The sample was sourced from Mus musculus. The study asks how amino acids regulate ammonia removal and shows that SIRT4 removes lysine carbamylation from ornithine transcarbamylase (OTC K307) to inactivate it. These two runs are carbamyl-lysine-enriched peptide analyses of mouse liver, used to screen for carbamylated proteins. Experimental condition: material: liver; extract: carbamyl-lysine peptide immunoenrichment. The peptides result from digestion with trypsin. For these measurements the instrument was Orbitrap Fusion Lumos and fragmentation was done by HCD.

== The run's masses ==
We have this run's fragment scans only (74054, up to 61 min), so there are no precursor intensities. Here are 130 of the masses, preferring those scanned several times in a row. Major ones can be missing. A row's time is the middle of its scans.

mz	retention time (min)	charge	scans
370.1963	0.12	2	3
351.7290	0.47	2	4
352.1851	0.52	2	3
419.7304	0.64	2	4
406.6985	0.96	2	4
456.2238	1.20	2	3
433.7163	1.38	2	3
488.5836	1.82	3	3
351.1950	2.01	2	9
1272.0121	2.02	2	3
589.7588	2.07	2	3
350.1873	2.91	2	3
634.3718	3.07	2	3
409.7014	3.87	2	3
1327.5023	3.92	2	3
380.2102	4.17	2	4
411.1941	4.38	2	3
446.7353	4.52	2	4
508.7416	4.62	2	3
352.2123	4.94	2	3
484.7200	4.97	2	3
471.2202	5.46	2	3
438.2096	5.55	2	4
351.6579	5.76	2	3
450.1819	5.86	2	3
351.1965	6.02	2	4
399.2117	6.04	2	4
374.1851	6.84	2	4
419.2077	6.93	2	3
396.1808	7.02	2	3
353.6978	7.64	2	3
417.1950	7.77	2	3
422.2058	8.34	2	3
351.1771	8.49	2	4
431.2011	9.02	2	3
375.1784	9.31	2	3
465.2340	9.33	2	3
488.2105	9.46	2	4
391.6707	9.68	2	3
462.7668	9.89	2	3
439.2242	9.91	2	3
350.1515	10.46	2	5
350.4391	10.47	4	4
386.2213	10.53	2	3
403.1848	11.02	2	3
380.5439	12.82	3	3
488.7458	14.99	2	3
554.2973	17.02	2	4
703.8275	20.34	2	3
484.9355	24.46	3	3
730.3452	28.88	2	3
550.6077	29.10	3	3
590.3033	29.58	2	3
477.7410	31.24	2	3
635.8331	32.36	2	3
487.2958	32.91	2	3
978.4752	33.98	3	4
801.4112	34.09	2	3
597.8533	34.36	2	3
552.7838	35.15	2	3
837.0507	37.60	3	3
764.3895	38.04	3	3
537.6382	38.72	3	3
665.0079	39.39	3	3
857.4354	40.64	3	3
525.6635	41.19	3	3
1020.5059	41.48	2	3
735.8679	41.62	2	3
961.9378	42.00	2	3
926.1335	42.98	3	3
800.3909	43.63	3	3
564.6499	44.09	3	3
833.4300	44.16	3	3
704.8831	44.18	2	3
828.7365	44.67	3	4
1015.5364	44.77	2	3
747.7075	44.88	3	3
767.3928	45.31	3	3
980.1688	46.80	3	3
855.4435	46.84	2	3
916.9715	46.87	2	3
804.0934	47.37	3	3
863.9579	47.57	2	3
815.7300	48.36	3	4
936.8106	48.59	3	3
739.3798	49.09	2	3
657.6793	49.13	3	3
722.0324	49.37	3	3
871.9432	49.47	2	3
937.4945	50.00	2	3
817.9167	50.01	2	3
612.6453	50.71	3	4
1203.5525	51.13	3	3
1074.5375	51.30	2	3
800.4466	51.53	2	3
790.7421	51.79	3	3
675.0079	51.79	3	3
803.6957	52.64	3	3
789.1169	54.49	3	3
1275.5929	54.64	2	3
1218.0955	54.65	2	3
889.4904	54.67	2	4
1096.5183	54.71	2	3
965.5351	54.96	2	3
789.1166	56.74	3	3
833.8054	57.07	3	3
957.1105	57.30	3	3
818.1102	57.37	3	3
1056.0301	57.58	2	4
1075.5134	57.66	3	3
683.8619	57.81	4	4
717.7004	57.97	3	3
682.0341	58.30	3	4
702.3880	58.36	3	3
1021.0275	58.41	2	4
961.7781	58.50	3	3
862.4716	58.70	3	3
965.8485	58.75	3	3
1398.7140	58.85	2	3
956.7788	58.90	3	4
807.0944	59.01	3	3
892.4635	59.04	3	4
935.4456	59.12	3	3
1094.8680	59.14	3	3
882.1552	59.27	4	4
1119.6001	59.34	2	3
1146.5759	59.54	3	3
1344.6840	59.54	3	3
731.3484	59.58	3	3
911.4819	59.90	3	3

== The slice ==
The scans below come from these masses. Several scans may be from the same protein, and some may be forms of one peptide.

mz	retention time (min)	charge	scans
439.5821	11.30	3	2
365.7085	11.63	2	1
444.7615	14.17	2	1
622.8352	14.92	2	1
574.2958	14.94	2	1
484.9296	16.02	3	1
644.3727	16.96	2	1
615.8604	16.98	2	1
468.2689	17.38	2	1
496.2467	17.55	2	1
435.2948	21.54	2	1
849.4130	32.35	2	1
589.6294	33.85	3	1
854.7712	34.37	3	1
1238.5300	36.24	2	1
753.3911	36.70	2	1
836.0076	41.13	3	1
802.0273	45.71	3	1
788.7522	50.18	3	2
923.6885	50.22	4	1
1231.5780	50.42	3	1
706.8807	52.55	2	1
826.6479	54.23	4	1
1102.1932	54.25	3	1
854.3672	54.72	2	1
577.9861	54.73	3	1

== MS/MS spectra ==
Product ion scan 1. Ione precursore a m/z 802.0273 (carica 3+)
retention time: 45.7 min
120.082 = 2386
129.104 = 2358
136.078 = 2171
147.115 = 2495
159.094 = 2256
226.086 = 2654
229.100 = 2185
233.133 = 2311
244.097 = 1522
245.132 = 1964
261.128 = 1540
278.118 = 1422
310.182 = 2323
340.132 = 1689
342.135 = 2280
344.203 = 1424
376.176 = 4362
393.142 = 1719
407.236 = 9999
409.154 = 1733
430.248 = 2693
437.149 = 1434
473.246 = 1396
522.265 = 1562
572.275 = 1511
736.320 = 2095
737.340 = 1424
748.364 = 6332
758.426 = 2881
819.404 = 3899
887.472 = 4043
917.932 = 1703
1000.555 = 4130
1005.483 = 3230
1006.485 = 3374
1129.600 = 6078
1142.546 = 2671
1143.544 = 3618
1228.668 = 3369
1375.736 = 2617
Interpretation: ENNNVNYDWIHWAPEDPYK
Assignment confidence: near certain, 99%
Protein: 1,4-alpha-glucan-branching enzyme (Gbe1, Q9D6Y9)
Fragment annotation:
y1-H2O+ 129.10
imm(Y) 136.08
y1+ 147.12
imm(W) 159.09
b2-H2O+ 226.09
b2+ 244.10
y2+ 310.18
b3-H2O+ 340.13
int(PED) 342.14
y3+ 407.24
y4+ 522.27
y6+ 748.36
y7+ 819.40
y8+ 1005.48
y8+ isotope 1006.49
y9+ 1142.55
y9+ isotope 1143.54

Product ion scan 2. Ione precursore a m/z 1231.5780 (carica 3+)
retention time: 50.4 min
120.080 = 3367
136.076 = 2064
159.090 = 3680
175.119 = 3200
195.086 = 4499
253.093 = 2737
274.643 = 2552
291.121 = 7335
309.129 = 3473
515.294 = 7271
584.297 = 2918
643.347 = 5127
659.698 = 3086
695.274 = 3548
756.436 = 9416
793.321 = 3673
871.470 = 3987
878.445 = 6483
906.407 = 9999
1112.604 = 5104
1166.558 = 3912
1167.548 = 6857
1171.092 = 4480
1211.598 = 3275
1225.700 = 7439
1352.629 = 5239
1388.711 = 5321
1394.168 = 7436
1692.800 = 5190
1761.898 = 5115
Interpretation: HGNPNSEGLPYWPVMDHDEQ(deam)YLQLDIQPSVGR
Assignment confidence: toss-up, 50%
Lower-ranked matches: HGNPNSEGLPYWPVMDHDEQYLQLDIQPSVGR at M+1 (long shot, 25%)
Protein: Pyrethroid hydrolase Ces2e (Ces2e, Q8BK48), if the peptide is right
Fragment annotation (best match):
imm(Y) 136.08
imm(W) 159.09
y1+ 175.12
b2+ 195.09
int(DH) 253.09
b3-H2O+ 291.12
b3+ 309.13
y5+ 515.29
y6+ 643.35
y7+ 756.44
b8+ 793.32
y8+ 871.47
b9+ 906.41
y10+ 1112.60
y11+ 1225.70
y23++ 1394.17
y29++ 1692.80
y15+ 1761.90

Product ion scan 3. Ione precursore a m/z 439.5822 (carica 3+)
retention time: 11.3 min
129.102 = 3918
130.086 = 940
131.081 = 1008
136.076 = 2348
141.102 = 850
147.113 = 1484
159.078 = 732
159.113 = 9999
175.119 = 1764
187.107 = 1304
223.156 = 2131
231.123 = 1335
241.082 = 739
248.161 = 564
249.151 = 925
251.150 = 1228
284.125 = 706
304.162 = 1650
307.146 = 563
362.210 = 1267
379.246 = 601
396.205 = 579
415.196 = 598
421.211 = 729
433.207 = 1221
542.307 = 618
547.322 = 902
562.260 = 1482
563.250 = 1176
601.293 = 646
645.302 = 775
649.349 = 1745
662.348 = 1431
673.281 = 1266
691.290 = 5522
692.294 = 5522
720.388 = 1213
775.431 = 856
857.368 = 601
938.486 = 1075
Interpretation: KHIYIDK(cam)NTK
Assignment confidence: likely, 75%
Protein: Succinate--CoA ligase [ADP/GDP-forming] subunit alpha, mitochondrial (Suclg1, Q9WUM5), if the peptide is right
Fragment annotation:
y1-H2O+ 129.10
y1-NH3+ 130.09
imm(Y) 136.08
y1+ 147.11
y2+ 248.16
b3+ 379.25
b4+ 542.31
y4+ 547.32
y5+ 662.35
y6+ 775.43
y7+ 938.49

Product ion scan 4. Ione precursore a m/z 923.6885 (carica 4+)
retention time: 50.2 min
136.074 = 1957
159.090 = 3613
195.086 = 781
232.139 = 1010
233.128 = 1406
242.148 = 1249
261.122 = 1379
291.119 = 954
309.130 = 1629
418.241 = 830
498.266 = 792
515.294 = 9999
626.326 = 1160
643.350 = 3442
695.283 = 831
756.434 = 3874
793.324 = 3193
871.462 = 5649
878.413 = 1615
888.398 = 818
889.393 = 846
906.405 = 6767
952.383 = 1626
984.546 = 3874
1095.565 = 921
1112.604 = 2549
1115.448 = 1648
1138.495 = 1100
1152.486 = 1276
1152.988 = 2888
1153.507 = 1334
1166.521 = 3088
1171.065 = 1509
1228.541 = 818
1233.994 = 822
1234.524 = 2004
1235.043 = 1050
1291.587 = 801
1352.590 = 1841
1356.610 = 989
Interpretation: HGNPNSEGLPYWPVMDHDEQYLQLDIQPSVGR
Assignment confidence: very likely, 90%
Protein: Pyrethroid hydrolase Ces2e (Ces2e, Q8BK48)
Fragment annotation:
imm(Y) 136.07
imm(W) 159.09
b2+ 195.09
y2+ 232.14
int(PY-CO) 233.13
int(LQ) 242.15
int(PY) 261.12
b3-H2O+ 291.12
b3+ 309.13
y4+ 418.24
y5-NH3+ 498.27
y5+ 515.29
y6-NH3+ 626.33
y6+ 643.35
int(PVMDHD) 695.28
y7+ 756.43
b8+ 793.32
y8+ 871.46
a9+ 878.41
b9-H2O+ 888.40
b9+ 906.41
y9+ 984.55
y10+ 1112.60
b20++ 1152.49
b20++ isotope 1152.99
b11+ 1166.52
b12+ 1352.59

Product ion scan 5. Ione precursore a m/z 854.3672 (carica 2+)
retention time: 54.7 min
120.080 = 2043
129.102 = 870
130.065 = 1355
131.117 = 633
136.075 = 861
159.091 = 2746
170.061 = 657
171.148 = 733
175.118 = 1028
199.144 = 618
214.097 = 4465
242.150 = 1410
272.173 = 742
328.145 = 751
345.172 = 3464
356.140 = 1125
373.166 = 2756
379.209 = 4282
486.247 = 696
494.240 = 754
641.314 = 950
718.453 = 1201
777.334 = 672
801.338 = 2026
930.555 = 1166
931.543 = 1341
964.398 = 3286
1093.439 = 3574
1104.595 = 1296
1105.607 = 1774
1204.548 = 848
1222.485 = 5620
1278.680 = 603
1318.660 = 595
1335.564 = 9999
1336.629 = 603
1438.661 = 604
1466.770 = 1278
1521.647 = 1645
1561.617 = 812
Interpretation: WWLEEYC(cam)FDGFR
Assignment confidence: near certain, 99%
Protein: 1,4-alpha-glucan-branching enzyme (Gbe1, Q9D6Y9)
Fragment annotation:
imm(F) 120.08
imm(Y) 136.08
imm(W) 159.09
y1+ 175.12
a2+ 345.17
b2+ 373.17
y3+ 379.21
b3+ 486.25
y4+ 494.24
y6+ 801.34
y7+ 964.40
y8+ 1093.44
y9+ 1222.49
y10+ 1335.56
y11+ 1521.65

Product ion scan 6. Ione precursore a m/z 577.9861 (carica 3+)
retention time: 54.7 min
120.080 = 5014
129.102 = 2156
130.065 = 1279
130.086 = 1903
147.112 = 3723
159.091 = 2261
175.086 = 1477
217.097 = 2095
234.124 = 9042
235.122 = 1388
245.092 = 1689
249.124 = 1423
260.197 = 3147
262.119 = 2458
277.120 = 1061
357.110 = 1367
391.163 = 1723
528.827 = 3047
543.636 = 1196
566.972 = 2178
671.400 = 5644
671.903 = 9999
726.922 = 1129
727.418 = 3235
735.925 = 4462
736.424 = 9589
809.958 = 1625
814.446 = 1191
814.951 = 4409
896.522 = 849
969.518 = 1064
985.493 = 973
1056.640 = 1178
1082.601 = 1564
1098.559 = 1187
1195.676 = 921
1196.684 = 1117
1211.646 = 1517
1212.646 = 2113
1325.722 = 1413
Interpretation: NFEWVADRVELLLK
Assignment confidence: very likely, 90%
Protein: Bifunctional phosphoribosylaminoimidazole carboxylase/phosphoribosylaminoimidazole succinocarboxamide synthetase (Paics, Q9DCL9)
Fragment annotation:
imm(F) 120.08
y1-H2O+ 129.10
y1-NH3+ 130.09
y1+ 147.11
imm(W) 159.09
a2+ 234.12
b2-NH3+ 245.09
int(FE-CO) 249.12
y2+ 260.20
b2+ 262.12
int(FE) 277.12
b3+ 391.16
y9++ 528.83
y11++ 671.40
y12-H2O++ 726.92
y12-NH3++ 727.42
y12++ 735.93
y9+ 1056.64

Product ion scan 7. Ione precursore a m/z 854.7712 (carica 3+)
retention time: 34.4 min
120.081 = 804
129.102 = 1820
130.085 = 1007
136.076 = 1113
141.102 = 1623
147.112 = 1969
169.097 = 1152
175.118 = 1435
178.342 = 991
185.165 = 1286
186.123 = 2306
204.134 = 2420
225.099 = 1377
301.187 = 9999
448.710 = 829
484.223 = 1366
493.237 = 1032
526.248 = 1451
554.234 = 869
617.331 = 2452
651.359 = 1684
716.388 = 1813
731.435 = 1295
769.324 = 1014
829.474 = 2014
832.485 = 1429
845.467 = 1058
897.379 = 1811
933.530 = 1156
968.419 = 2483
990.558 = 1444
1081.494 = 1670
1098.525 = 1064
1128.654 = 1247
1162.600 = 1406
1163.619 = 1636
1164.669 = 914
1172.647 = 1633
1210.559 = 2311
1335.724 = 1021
Interpretation: QGTFHSQQALEYGTK(cam)LVGGTTPGK
Assignment confidence: toss-up, 40%
Protein: Succinate--CoA ligase [ADP/GDP-forming] subunit alpha, mitochondrial (Suclg1, Q9WUM5), if the peptide is right
Fragment annotation:
imm(F) 120.08
y1-H2O+ 129.10
y1-NH3+ 130.09
imm(Y) 136.08
y1+ 147.11
y2-H2O+ 186.12
y2+ 204.13
int(HS) 225.10
y3+ 301.19
b8-H2O++ 448.71
b9-H2O++ 484.22
b9++ 493.24
b5-NH3+ 554.23
y7+ 617.33
y8+ 716.39
b7-NH3+ 769.32
y9+ 829.47
b8-NH3+ 897.38
b9-NH3+ 968.42
b10-NH3+ 1081.49
b10+ 1098.53
y12+ 1172.65
b11-NH3+ 1210.56
y13+ 1335.72

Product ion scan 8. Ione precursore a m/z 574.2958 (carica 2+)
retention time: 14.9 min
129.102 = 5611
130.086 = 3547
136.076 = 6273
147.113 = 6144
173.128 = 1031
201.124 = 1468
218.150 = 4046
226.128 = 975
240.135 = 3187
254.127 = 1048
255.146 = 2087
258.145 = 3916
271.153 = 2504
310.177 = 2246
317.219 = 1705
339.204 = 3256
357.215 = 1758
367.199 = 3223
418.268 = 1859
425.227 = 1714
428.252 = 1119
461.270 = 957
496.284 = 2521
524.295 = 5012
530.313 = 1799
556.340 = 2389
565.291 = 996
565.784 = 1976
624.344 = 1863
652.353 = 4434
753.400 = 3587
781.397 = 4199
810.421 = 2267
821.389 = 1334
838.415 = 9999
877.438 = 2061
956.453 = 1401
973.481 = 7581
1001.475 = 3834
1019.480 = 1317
Interpretation: RNPGVQEGYK
Assignment confidence: near certain, 99%
Protein: Bifunctional phosphoribosylaminoimidazole carboxylase/phosphoribosylaminoimidazole succinocarboxamide synthetase (Paics, Q9DCL9)
Fragment annotation:
y1-H2O+ 129.10
y1-NH3+ 130.09
imm(Y) 136.08
y1+ 147.11
b2-NH3+ 254.13
b2+ 271.15
y2+ 310.18
y3+ 367.20
b4+ 425.23
b5+ 524.30
prec-H2O++ 565.29
prec-NH3++ 565.78
b6+ 652.35
a7+ 753.40
b7+ 781.40
a8+ 810.42
b8-NH3+ 821.39
b8+ 838.42
y8+ 877.44
y9-H2O+ 973.48
b9+ 1001.48

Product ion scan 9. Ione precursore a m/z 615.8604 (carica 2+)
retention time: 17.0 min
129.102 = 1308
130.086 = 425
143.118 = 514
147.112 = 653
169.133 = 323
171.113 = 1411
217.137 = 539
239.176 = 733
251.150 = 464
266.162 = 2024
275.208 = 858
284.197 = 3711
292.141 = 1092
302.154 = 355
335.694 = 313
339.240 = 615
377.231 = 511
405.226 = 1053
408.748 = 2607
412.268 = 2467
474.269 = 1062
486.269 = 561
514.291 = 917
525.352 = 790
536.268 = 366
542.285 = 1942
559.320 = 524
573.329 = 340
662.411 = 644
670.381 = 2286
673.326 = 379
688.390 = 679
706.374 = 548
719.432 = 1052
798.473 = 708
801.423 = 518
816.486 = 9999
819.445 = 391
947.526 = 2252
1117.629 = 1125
Interpretation: IGIMPGHIHKK
Assignment confidence: near certain, 99%
Protein: Succinate--CoA ligase [ADP/GDP-forming] subunit alpha, mitochondrial (Suclg1, Q9WUM5)
Fragment annotation:
y1-H2O+ 129.10
y1-NH3+ 130.09
a2+ 143.12
y1+ 147.11
b2+ 171.11
int(HI) 251.15
int(HK) 266.16
y2+ 275.21
b3+ 284.20
int(PGH) 292.14
int(GIM) 302.15
int(PGHI) 405.23
y7++ 408.75
y3+ 412.27
y8++ 474.27
y4+ 525.35
int(PGHIH) 542.29
y10++ 559.32
y5+ 662.41
int(PGHIHK) 670.38
b7+ 706.37
y6+ 719.43
y7+ 816.49
y8+ 947.53
y10+ 1117.63

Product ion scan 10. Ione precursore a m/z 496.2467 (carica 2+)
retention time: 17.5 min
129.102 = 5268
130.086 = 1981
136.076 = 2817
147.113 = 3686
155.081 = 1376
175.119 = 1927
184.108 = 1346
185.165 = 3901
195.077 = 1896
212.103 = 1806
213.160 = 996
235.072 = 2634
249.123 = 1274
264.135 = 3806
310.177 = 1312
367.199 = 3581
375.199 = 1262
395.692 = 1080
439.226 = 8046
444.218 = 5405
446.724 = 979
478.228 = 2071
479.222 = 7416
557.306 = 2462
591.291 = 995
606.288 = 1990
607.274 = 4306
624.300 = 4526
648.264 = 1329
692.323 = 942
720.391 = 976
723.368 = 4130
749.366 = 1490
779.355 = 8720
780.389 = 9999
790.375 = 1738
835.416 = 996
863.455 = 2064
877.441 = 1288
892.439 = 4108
Compared with scan 8, the neutral mass is about 156.10 Da lighter. Shared peaks include scan 8's y1+, y2+, y3+ and y8+.
Interpretation: NPGVQEGYK
Assignment confidence: near certain, 99%
Protein: Bifunctional phosphoribosylaminoimidazole carboxylase/phosphoribosylaminoimidazole succinocarboxamide synthetase (Paics, Q9DCL9)
Fragment annotation:
y1-H2O+ 129.10
y1-NH3+ 130.09
imm(Y) 136.08
y1+ 147.11
int(PG) 155.08
a2+ 184.11
b2-NH3+ 195.08
b2+ 212.10
y2+ 310.18
y3+ 367.20
y8++ 439.23
y4-H2O+ 478.23
b5-NH3+ 479.22
y5-H2O+ 606.29
y5+ 624.30
y6+ 723.37
y7+ 780.39
y8+ 877.44
Likely co-fragmented peptide: VISTTDAER, 2+, precursor 496.26. Ions: y1+ 175.12, b2+ 213.16, y3+ 375.20, y6+ 692.32, y7+ 779.36, y8+ 892.44

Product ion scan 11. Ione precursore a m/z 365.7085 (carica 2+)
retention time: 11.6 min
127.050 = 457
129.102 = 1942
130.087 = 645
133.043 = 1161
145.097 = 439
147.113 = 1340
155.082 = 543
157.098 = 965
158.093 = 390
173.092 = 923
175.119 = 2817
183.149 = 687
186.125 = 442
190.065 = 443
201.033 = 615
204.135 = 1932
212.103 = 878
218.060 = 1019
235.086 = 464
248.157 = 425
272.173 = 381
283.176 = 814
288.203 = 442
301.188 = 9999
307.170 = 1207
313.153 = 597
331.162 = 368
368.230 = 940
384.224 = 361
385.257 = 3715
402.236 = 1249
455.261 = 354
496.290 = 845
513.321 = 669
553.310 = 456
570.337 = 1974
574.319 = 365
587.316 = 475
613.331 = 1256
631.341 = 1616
Interpretation: VGTATPGK
Assignment confidence: near certain, 99%
Protein: 1,4-alpha-glucan-branching enzyme (Gbe1, Q9D6Y9)
Fragment annotation:
a2+ 129.10
y1-NH3+ 130.09
int(TA-CO) 145.10
y1+ 147.11
int(PG) 155.08
b2+ 157.10
int(TA) 173.09
y2-H2O+ 186.13
y2+ 204.14
y3-H2O+ 283.18
y3+ 301.19
y7-H2O++ 307.17
int(GTAT) 331.16
y4-H2O+ 384.22
y4+ 402.24
y5-H2O+ 455.26
y6+ 574.32
y7-H2O+ 613.33
y7+ 631.34

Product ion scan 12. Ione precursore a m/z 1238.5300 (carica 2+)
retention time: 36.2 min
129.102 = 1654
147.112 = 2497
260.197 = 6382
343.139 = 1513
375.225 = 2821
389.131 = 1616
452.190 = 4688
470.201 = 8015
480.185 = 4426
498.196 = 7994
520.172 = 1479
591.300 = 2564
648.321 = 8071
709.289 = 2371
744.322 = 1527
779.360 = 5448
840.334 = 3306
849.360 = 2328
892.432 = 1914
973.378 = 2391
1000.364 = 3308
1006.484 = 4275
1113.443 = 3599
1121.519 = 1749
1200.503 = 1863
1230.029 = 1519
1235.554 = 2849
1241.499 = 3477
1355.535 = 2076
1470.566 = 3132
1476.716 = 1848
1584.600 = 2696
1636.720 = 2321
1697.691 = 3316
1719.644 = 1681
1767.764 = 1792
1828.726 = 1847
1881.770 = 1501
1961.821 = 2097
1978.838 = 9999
Interpretation: DGTSHPNMC(cam)LQNDNLMGSEDLK
Assignment confidence: near certain, 99%
Protein: Pyrethroid hydrolase Ces2e (Ces2e, Q8BK48)
Fragment annotation:
y1-H2O+ 129.10
y1+ 147.11
y2+ 260.20
y3+ 375.23
int(GSED) 389.13
a5+ 470.20
b5-H2O+ 480.19
b5+ 498.20
y5+ 591.30
y6+ 648.32
b7+ 709.29
y7+ 779.36
b8+ 840.33
b15++ 849.36
y8+ 892.43
b9+ 1000.36
y9+ 1006.48
b10+ 1113.44
y10+ 1121.52
prec-NH3++ 1230.03
y11+ 1235.55
b11+ 1241.50
b12+ 1355.54
b13+ 1470.57
y13+ 1476.72
b14+ 1584.60
y14+ 1636.72
b15+ 1697.69
y15+ 1767.76
b16+ 1828.73
y17-NH3+ 1961.82
y17+ 1978.84

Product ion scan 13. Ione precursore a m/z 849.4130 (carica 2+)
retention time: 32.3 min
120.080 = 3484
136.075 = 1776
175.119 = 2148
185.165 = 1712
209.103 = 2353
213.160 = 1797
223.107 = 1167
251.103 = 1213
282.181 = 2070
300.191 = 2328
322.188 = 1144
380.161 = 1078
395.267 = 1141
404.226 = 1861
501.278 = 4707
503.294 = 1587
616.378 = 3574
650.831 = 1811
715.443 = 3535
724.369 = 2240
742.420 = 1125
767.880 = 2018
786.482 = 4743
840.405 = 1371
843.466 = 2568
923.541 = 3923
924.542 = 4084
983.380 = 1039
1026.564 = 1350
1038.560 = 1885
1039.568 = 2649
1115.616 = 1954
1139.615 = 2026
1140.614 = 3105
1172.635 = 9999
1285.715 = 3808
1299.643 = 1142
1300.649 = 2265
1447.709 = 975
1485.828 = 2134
Interpretation: unassigned

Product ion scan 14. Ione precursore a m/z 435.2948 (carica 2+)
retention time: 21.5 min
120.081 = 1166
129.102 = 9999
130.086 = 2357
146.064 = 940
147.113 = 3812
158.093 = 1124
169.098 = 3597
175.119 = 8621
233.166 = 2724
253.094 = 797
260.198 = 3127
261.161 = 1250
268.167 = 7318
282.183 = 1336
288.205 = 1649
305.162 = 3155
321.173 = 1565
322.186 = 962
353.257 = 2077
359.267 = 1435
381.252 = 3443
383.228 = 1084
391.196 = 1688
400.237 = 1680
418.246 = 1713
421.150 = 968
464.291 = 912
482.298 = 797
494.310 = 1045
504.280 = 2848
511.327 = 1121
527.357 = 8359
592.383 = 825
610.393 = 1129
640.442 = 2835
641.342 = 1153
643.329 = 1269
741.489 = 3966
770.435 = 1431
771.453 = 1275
Interpretation: KTLPAVLK
Assignment confidence: near certain, 99%
Protein: Pyrethroid hydrolase Ces2e (Ces2e, Q8BK48)
Fragment annotation:
y1-H2O+ 129.10
y1-NH3+ 130.09
y1+ 147.11
y2+ 260.20
int(PAV) 268.17
int(LPA) 282.18
y3+ 359.27
int(LPAV) 381.25
int(TLPA) 383.23
b5+ 511.33
y5+ 527.36
b6-H2O+ 592.38
b6+ 610.39
y6+ 640.44
y7+ 741.49

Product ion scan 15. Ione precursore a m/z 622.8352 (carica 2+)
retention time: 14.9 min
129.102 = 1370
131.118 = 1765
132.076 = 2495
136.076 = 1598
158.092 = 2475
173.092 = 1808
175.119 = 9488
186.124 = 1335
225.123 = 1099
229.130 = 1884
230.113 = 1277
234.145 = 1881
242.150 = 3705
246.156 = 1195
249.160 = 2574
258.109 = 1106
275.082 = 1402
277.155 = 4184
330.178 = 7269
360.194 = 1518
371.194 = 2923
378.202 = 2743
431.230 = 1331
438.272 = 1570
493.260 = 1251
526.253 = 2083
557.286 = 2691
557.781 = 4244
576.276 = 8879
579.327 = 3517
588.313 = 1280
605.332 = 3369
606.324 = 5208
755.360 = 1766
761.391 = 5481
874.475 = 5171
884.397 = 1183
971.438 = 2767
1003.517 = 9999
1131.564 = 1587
Interpretation: IQELK(cam)GSQER
Assignment confidence: likely, 75%
Protein: Pyrethroid hydrolase Ces2e (Ces2e, Q8BK48), if the peptide is right
Fragment annotation:
y1-NH3+ 158.09
y1+ 175.12
b2-NH3+ 225.12
int(QE-CO) 230.11
b2+ 242.15
int(QE) 258.11
int(K(cam)GS) 330.18
b3+ 371.19
y8-H2O++ 493.26
y9-H2O++ 557.29
y9-NH3++ 557.78
y5+ 576.28
y6+ 761.39
y7+ 874.48
y8+ 1003.52

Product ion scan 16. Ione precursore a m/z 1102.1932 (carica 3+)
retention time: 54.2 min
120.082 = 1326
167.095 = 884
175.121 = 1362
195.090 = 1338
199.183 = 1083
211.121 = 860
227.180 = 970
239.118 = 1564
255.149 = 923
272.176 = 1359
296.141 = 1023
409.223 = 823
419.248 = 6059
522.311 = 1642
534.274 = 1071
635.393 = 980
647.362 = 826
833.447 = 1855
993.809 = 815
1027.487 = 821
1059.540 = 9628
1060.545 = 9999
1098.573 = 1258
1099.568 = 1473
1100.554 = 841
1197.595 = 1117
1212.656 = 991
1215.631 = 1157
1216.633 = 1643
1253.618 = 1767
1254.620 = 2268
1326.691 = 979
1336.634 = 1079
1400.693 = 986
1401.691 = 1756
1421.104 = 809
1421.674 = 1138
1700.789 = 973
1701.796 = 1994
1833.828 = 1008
Interpretation: LITHGLGGEGYLN(deam)FMGNEFGHPEWLDFPR
Assignment confidence: toss-up, 50%
Lower-ranked matches: LITHGLGGEGYLNFMGNEFGHPEWLDFPR at M+1 (long shot, 25%); LITHGLGGEGYLNFMGN(deam)EFGHPEWLDFPR (long shot, 15%)
Protein: 1,4-alpha-glucan-branching enzyme (Gbe1, Q9D6Y9)
Fragment annotation (best match):
imm(F) 120.08
int(HG-CO) 167.10
y1+ 175.12
int(HG) 195.09
a2+ 199.18
int(TH-CO) 211.12
b2+ 227.18
int(TH) 239.12
y2-NH3+ 255.15
y2+ 272.18
int(THG) 296.14
int(ITHG) 409.22
y3+ 419.25
b5+ 522.31
y4+ 534.27
b6+ 635.39
y5+ 647.36
y6+ 833.45
y8+ 1059.54
y8+ isotope 1060.55
b11+ 1098.57
b11+ isotope 1099.57
y10+ 1253.62
y10+ isotope 1254.62
b13+ 1326.69
y11+ 1400.69
y14+ 1700.79

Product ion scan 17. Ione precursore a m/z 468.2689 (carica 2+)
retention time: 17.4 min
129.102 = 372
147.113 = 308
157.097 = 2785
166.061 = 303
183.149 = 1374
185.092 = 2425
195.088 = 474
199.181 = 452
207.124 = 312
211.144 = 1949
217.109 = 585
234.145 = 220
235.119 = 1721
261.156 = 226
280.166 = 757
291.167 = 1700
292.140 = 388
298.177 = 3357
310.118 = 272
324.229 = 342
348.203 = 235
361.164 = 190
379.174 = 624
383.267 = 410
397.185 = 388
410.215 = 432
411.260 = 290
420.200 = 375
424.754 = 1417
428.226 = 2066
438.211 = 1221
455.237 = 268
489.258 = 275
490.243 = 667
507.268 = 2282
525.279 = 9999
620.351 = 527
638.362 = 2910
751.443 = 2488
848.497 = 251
Interpretation: SPLIPHGSK
Assignment confidence: near certain, 99%
Protein: 1,4-alpha-glucan-branching enzyme (Gbe1, Q9D6Y9)
Fragment annotation:
y1-H2O+ 129.10
y1+ 147.11
a2+ 157.10
int(PL-CO) 183.15
b2+ 185.09
int(HG) 195.09
int(PH-CO) 207.12
int(PL) 211.14
y2+ 234.15
int(PH) 235.12
b3-H2O+ 280.17
y3+ 291.17
int(PHG) 292.14
b3+ 298.18
int(PLI) 324.23
int(IPH) 348.20
int(PHGS) 379.17
a4+ 383.27
y4-H2O+ 410.22
b4+ 411.26
y8++ 424.75
y4+ 428.23
y5-H2O+ 507.27
y5+ 525.28
y6-H2O+ 620.35
y6+ 638.36
y7+ 751.44
y8+ 848.50

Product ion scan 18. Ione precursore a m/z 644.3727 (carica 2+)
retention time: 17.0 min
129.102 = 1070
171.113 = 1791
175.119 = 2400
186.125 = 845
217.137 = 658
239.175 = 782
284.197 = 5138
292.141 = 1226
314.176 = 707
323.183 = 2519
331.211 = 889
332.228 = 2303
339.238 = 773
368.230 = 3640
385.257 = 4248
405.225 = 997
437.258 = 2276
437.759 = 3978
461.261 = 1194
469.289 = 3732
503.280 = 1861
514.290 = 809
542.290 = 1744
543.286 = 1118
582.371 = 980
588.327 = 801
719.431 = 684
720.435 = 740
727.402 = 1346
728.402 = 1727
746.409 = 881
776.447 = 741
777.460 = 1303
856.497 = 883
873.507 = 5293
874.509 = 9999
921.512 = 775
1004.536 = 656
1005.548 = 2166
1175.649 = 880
Relative to scan 9, this peptide measures about 57.02 Da heavier. Shared peaks include scan 9's b2+ and b3+. Moved by the same mass: that scan's y2+ to 332.23, y3+ to 469.29, y4+ to 582.37, y5+ to 719.43, y6+ to 776.45.
Interpretation: IGIMPGHIHK(cam)K
Assignment confidence: likely, 70%
Protein: Succinate--CoA ligase [ADP/GDP-forming] subunit alpha, mitochondrial (Suclg1, Q9WUM5), if the peptide is right
Fragment annotation:
y1-H2O+ 129.10
b2+ 171.11
b3+ 284.20
int(PGH) 292.14
y2+ 332.23
int(PGHI) 405.23
y7++ 437.26
y3+ 469.29
y4+ 582.37
y5+ 719.43
int(PGHIHK(cam)) 727.40
y6+ 776.45
y7+ 873.51
y8+ 1004.54

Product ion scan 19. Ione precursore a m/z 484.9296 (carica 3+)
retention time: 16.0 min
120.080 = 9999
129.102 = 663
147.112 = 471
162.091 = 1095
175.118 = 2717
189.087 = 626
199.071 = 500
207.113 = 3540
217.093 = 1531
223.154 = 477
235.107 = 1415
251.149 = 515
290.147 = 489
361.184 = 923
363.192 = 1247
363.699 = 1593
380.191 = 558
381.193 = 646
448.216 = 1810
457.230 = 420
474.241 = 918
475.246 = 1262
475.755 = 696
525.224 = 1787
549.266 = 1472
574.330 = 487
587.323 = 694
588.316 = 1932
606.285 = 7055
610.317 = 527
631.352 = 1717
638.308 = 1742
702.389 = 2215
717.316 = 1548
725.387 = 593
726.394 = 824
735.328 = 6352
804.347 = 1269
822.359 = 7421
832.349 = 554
Interpretation: MGHAGAIIAGGK(cam)GGAK
Assignment confidence: long shot, 35%
Protein: Succinate--CoA ligase [ADP/GDP-forming] subunit alpha, mitochondrial (Suclg1, Q9WUM5), if the peptide is right
Fragment annotation:
y1-H2O+ 129.10
y1+ 147.11
b6+ 525.22
y6+ 574.33
a7+ 610.32
y7+ 631.35
b7+ 638.31
y8+ 702.39

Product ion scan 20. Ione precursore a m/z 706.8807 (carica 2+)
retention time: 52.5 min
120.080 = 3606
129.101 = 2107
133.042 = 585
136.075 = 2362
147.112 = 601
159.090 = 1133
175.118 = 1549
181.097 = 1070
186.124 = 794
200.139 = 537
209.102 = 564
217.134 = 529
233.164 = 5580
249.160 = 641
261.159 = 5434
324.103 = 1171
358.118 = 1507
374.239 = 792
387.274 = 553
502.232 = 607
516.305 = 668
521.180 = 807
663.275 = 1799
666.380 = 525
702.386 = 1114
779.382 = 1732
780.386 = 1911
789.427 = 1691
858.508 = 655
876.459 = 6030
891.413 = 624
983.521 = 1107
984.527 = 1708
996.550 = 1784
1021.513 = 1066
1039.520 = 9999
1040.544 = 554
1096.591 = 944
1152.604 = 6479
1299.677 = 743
Interpretation: LFIYSSWEVLR
Assignment confidence: near certain, 99%
Protein: 1,4-alpha-glucan-branching enzyme (Gbe1, Q9D6Y9)
Fragment annotation:
imm(F) 120.08
imm(Y) 136.08
imm(W) 159.09
y1+ 175.12
a2+ 233.16
b2+ 261.16
b3+ 374.24
y3+ 387.27
int(SWEV) 502.23
y4+ 516.31
y5+ 702.39
y6+ 789.43
y7+ 876.46
y8-H2O+ 1021.51
y8+ 1039.52
y9+ 1152.60
y10+ 1299.68

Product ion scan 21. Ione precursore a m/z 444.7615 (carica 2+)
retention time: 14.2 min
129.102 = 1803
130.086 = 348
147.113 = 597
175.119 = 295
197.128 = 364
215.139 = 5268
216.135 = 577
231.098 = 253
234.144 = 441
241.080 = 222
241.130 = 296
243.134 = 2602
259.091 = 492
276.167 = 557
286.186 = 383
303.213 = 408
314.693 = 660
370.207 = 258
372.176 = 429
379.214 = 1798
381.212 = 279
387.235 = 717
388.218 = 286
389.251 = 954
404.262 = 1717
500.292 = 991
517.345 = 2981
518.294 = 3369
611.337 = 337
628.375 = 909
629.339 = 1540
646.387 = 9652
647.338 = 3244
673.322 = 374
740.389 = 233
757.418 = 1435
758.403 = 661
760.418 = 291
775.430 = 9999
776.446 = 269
Interpretation: IEEITRK
Assignment confidence: near certain, 99%
Protein: Pyrethroid hydrolase Ces2e (Ces2e, Q8BK48)
Fragment annotation:
y1-H2O+ 129.10
y1-NH3+ 130.09
y1+ 147.11
a2+ 215.14
int(EE-CO) 231.10
int(EE-H2O) 241.08
b2+ 243.13
int(EE) 259.09
y2-NH3+ 286.19
y2+ 303.21
y5-H2O++ 314.69
b3+ 372.18
y6-H2O++ 379.21
y3-NH3+ 387.24
y6++ 388.22
y3+ 404.26
y4+ 517.35
y5-H2O+ 628.38
y5+ 646.39
y6-H2O+ 757.42
y6-NH3+ 758.40
y6+ 775.43

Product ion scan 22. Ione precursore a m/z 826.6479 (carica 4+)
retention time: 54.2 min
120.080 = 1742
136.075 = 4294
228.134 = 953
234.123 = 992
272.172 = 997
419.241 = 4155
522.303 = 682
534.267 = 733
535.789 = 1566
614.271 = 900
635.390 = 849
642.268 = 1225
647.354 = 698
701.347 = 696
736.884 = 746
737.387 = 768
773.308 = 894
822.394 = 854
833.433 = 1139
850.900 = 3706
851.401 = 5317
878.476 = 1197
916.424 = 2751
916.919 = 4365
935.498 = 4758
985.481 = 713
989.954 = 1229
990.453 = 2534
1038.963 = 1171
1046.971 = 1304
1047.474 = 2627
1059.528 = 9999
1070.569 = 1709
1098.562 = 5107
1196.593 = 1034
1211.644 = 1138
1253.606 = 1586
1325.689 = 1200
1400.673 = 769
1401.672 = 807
Interpretation: LITHGLGGEGYLNFMGNEFGHPEWLDFPR
Assignment confidence: near certain, 99%
Protein: 1,4-alpha-glucan-branching enzyme (Gbe1, Q9D6Y9)
Fragment annotation:
imm(F) 120.08
imm(Y) 136.08
int(LN) 228.13
y2+ 272.17
y3+ 419.24
b5+ 522.30
y4+ 534.27
b6+ 635.39
y5+ 647.35
b14++ 736.88
b14++ isotope 737.39
y13++ 822.39
y6+ 833.43
y14++ 850.90
y14++ isotope 851.40
b9+ 878.48
y15++ 916.42
y15++ isotope 916.92
b10+ 935.50
y16++ 989.95
y16++ isotope 990.45
y17++ 1046.97
y17++ isotope 1047.47
y8+ 1059.53
a11+ 1070.57
b11+ 1098.56
y9+ 1196.59
b12+ 1211.64
y10+ 1253.61
b13+ 1325.69
y11+ 1400.67
y11+ isotope 1401.67

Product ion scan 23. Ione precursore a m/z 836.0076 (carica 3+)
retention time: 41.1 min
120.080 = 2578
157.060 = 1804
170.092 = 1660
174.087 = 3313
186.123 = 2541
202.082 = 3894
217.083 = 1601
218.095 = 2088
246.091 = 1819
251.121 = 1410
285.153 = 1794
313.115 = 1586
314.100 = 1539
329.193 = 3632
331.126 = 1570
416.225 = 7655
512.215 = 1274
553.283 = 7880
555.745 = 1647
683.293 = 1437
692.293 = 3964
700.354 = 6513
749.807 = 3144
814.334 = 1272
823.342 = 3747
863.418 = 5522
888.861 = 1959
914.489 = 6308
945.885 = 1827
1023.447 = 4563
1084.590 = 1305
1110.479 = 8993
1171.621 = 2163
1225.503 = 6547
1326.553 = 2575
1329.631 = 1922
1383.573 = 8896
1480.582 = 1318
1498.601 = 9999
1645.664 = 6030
Interpretation: NSEDGLNMFDGTDSC(cam)YFHSGPR
Assignment confidence: near certain, 99%
Protein: 1,4-alpha-glucan-branching enzyme (Gbe1, Q9D6Y9)
Fragment annotation:
imm(F) 120.08
a2+ 174.09
b2+ 202.08
int(SE) 217.08
int(NM-CO) 218.10
int(NM) 246.09
b3-H2O+ 313.12
b3-NH3+ 314.10
y3+ 329.19
b3+ 331.13
y4+ 416.23
y5+ 553.28
y9++ 555.75
y12-H2O++ 683.29
y12++ 692.29
y6+ 700.35
y13++ 749.81
y14-H2O++ 814.33
y14++ 823.34
y7+ 863.42
y15++ 888.86
y16++ 945.89
y8+ 1023.45
y9+ 1110.48
y10+ 1225.50
y11+ 1326.55
y12+ 1383.57
y13-H2O+ 1480.58
y13+ 1498.60
y14+ 1645.66

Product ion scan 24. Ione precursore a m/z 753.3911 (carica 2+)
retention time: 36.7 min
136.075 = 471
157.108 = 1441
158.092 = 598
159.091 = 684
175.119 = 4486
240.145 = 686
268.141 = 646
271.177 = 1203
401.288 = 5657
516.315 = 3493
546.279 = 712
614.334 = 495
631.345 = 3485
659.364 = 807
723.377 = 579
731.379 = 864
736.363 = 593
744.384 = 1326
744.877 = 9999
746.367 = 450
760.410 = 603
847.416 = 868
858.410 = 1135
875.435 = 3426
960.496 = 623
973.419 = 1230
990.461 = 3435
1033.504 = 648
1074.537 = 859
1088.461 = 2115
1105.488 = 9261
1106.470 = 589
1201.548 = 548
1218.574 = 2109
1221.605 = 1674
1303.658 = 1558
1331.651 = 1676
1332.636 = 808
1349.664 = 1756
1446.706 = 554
Interpretation: RQFNLTDDDLLR
Assignment confidence: near certain, 99%
Protein: 1,4-alpha-glucan-branching enzyme (Gbe1, Q9D6Y9)
Fragment annotation:
y1-H2O+ 157.11
y1-NH3+ 158.09
y1+ 175.12
b2-NH3+ 268.14
y2-NH3+ 271.18
y3+ 401.29
y4+ 516.32
b4+ 546.28
y5+ 631.35
b5+ 659.36
prec-H2O++ 744.38
prec-NH3++ 744.88
y6+ 746.37
b6+ 760.41
y7+ 847.42
b7-NH3+ 858.41
b7+ 875.44
y8+ 960.50
b8+ 990.46
y9+ 1074.54
b9-NH3+ 1088.46
b9+ 1105.49
b10-NH3+ 1201.55
b10+ 1218.57
y10+ 1221.61
a11+ 1303.66
b11+ 1331.65
y11-NH3+ 1332.64
y11+ 1349.66

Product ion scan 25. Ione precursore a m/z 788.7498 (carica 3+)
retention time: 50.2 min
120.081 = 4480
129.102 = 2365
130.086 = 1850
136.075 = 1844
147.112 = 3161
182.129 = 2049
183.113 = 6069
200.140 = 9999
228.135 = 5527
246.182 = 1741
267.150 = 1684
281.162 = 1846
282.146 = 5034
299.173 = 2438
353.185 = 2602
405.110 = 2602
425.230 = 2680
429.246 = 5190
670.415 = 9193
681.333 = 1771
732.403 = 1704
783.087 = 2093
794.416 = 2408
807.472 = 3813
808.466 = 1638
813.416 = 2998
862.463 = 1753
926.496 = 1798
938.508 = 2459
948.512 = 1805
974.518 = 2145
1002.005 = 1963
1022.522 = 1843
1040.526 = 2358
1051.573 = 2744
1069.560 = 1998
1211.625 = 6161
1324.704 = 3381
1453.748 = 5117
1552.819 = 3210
Interpretation: QVAAGGSAGLVEIC(cam)LMHPLDVVK
Assignment confidence: near certain, 99%
Protein: Mitochondrial 2-oxodicarboxylate carrier (Slc25a21, Q8BZ09)
Fragment annotation:
y1-H2O+ 129.10
y1-NH3+ 130.09
y1+ 147.11
a2+ 200.14
b2+ 228.14
y2+ 246.18
b3-H2O+ 281.16
b3-NH3+ 282.15
b3+ 299.17
b4-NH3+ 353.19
y6+ 670.42
b9-H2O+ 681.33
prec-NH3+++ 783.09
b10-H2O+ 794.42
y7+ 807.47
y8+ 938.51
b20-NH3++ 1002.01
b12-H2O+ 1022.52
b12+ 1040.53
y10+ 1211.63
y11+ 1324.70
y12+ 1453.75
y13+ 1552.82

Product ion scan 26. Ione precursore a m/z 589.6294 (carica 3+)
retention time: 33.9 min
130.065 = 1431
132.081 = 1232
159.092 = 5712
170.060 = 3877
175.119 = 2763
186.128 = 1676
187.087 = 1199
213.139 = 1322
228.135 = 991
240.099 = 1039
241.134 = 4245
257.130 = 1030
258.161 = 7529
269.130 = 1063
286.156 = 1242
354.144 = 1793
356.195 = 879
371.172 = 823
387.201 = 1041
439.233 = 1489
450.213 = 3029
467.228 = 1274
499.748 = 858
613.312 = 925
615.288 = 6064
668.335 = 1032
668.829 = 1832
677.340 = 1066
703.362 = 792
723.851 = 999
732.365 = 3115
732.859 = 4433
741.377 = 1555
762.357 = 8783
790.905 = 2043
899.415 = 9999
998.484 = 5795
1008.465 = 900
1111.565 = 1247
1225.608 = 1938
Interpretation: WVQQNIVHFGGNPDR
Assignment confidence: near certain, 99%
Protein: Pyrethroid hydrolase Ces2e (Ces2e, Q8BK48)
Fragment annotation:
imm(W) 159.09
y1+ 175.12
int(VQ) 228.14
a2+ 258.16
b2+ 286.16
int(VQQ) 356.20
int(QQN) 371.17
y3+ 387.20
y8++ 450.21
y9++ 499.75
y11++ 613.31
y6+ 615.29
y12-H2O++ 668.34
y12-NH3++ 668.83
y12++ 677.34
y13-H2O++ 732.37
y13-NH3++ 732.86
y13++ 741.38
y7+ 762.36
y14++ 790.91
y8+ 899.42
y9+ 998.48
y10+ 1111.57
y11+ 1225.61

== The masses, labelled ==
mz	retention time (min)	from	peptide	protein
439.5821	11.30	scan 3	KHIYIDK(cam)NTK (uncertain)	Suclg1, if the peptide is right
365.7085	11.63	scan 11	VGTATPGK	Gbe1
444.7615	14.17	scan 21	IEEITRK	Ces2e
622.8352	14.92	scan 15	IQELK(cam)GSQER (uncertain)	Ces2e, if the peptide is right
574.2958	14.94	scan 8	RNPGVQEGYK	Paics
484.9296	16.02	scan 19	MGHAGAIIAGGK(cam)GGAK (only a guess)	Suclg1, if the peptide is right
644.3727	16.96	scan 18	IGIMPGHIHK(cam)K (uncertain)	Suclg1, if the peptide is right
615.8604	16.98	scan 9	IGIMPGHIHKK	Suclg1
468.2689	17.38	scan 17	SPLIPHGSK	Gbe1
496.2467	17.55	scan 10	NPGVQEGYK	Paics
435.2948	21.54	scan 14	KTLPAVLK	Ces2e
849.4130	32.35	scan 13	unknown	-
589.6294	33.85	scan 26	WVQQNIVHFGGNPDR	Ces2e
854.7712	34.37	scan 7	QGTFHSQQALEYGTK(cam)LVGGTTPGK (only a guess)	Suclg1, if the peptide is right
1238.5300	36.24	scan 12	DGTSHPNMC(cam)LQNDNLMGSEDLK	Ces2e
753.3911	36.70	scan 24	RQFNLTDDDLLR	Gbe1
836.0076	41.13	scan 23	NSEDGLNMFDGTDSC(cam)YFHSGPR	Gbe1
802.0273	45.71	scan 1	ENNNVNYDWIHWAPEDPYK	Gbe1
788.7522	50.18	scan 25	QVAAGGSAGLVEIC(cam)LMHPLDVVK	Slc25a21
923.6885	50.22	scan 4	HGNPNSEGLPYWPVMDHDEQYLQLDIQPSVGR	Ces2e
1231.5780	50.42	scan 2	HGNPNSEGLPYWPVMDHDEQ(deam)YLQLDIQPSVGR (only a guess)	Ces2e, if the peptide is right
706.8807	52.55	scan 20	LFIYSSWEVLR	Gbe1
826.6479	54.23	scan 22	LITHGLGGEGYLNFMGNEFGHPEWLDFPR	Gbe1
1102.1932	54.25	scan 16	LITHGLGGEGYLN(deam)FMGNEFGHPEWLDFPR (modification uncertain)	Gbe1
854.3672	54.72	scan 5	WWLEEYC(cam)FDGFR	Gbe1
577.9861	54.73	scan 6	NFEWVADRVELLLK	Paics

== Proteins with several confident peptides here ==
- Scans 1, 5, 11, 16, 17, 20, 22, 23 and 24: 8 peptides of 1,4-alpha-glucan-branching enzyme (Gbe1, Q9D6Y9). These scans cover residues 133-141, 167-185, 295-316, 326-336, 344-355, 525-553, 565-576 and 638-645 of its 702 residues.
- Scans 4, 12, 14, 21 and 26: 5 peptides of Pyrethroid hydrolase Ces2e (Ces2e, Q8BK48). These scans cover residues 87-108, 207-221, 360-373 and 497-528 of its 559 residues. Scans 2 and 15 may belong here too.
- Scans 6, 8 and 10: 3 peptides of Bifunctional phosphoribosylaminoimidazole carboxylase/phosphoribosylaminoimidazole succinocarboxamide synthetase (Paics, Q9DCL9). These scans cover residues 111-120 and 248-261 of its 425 residues.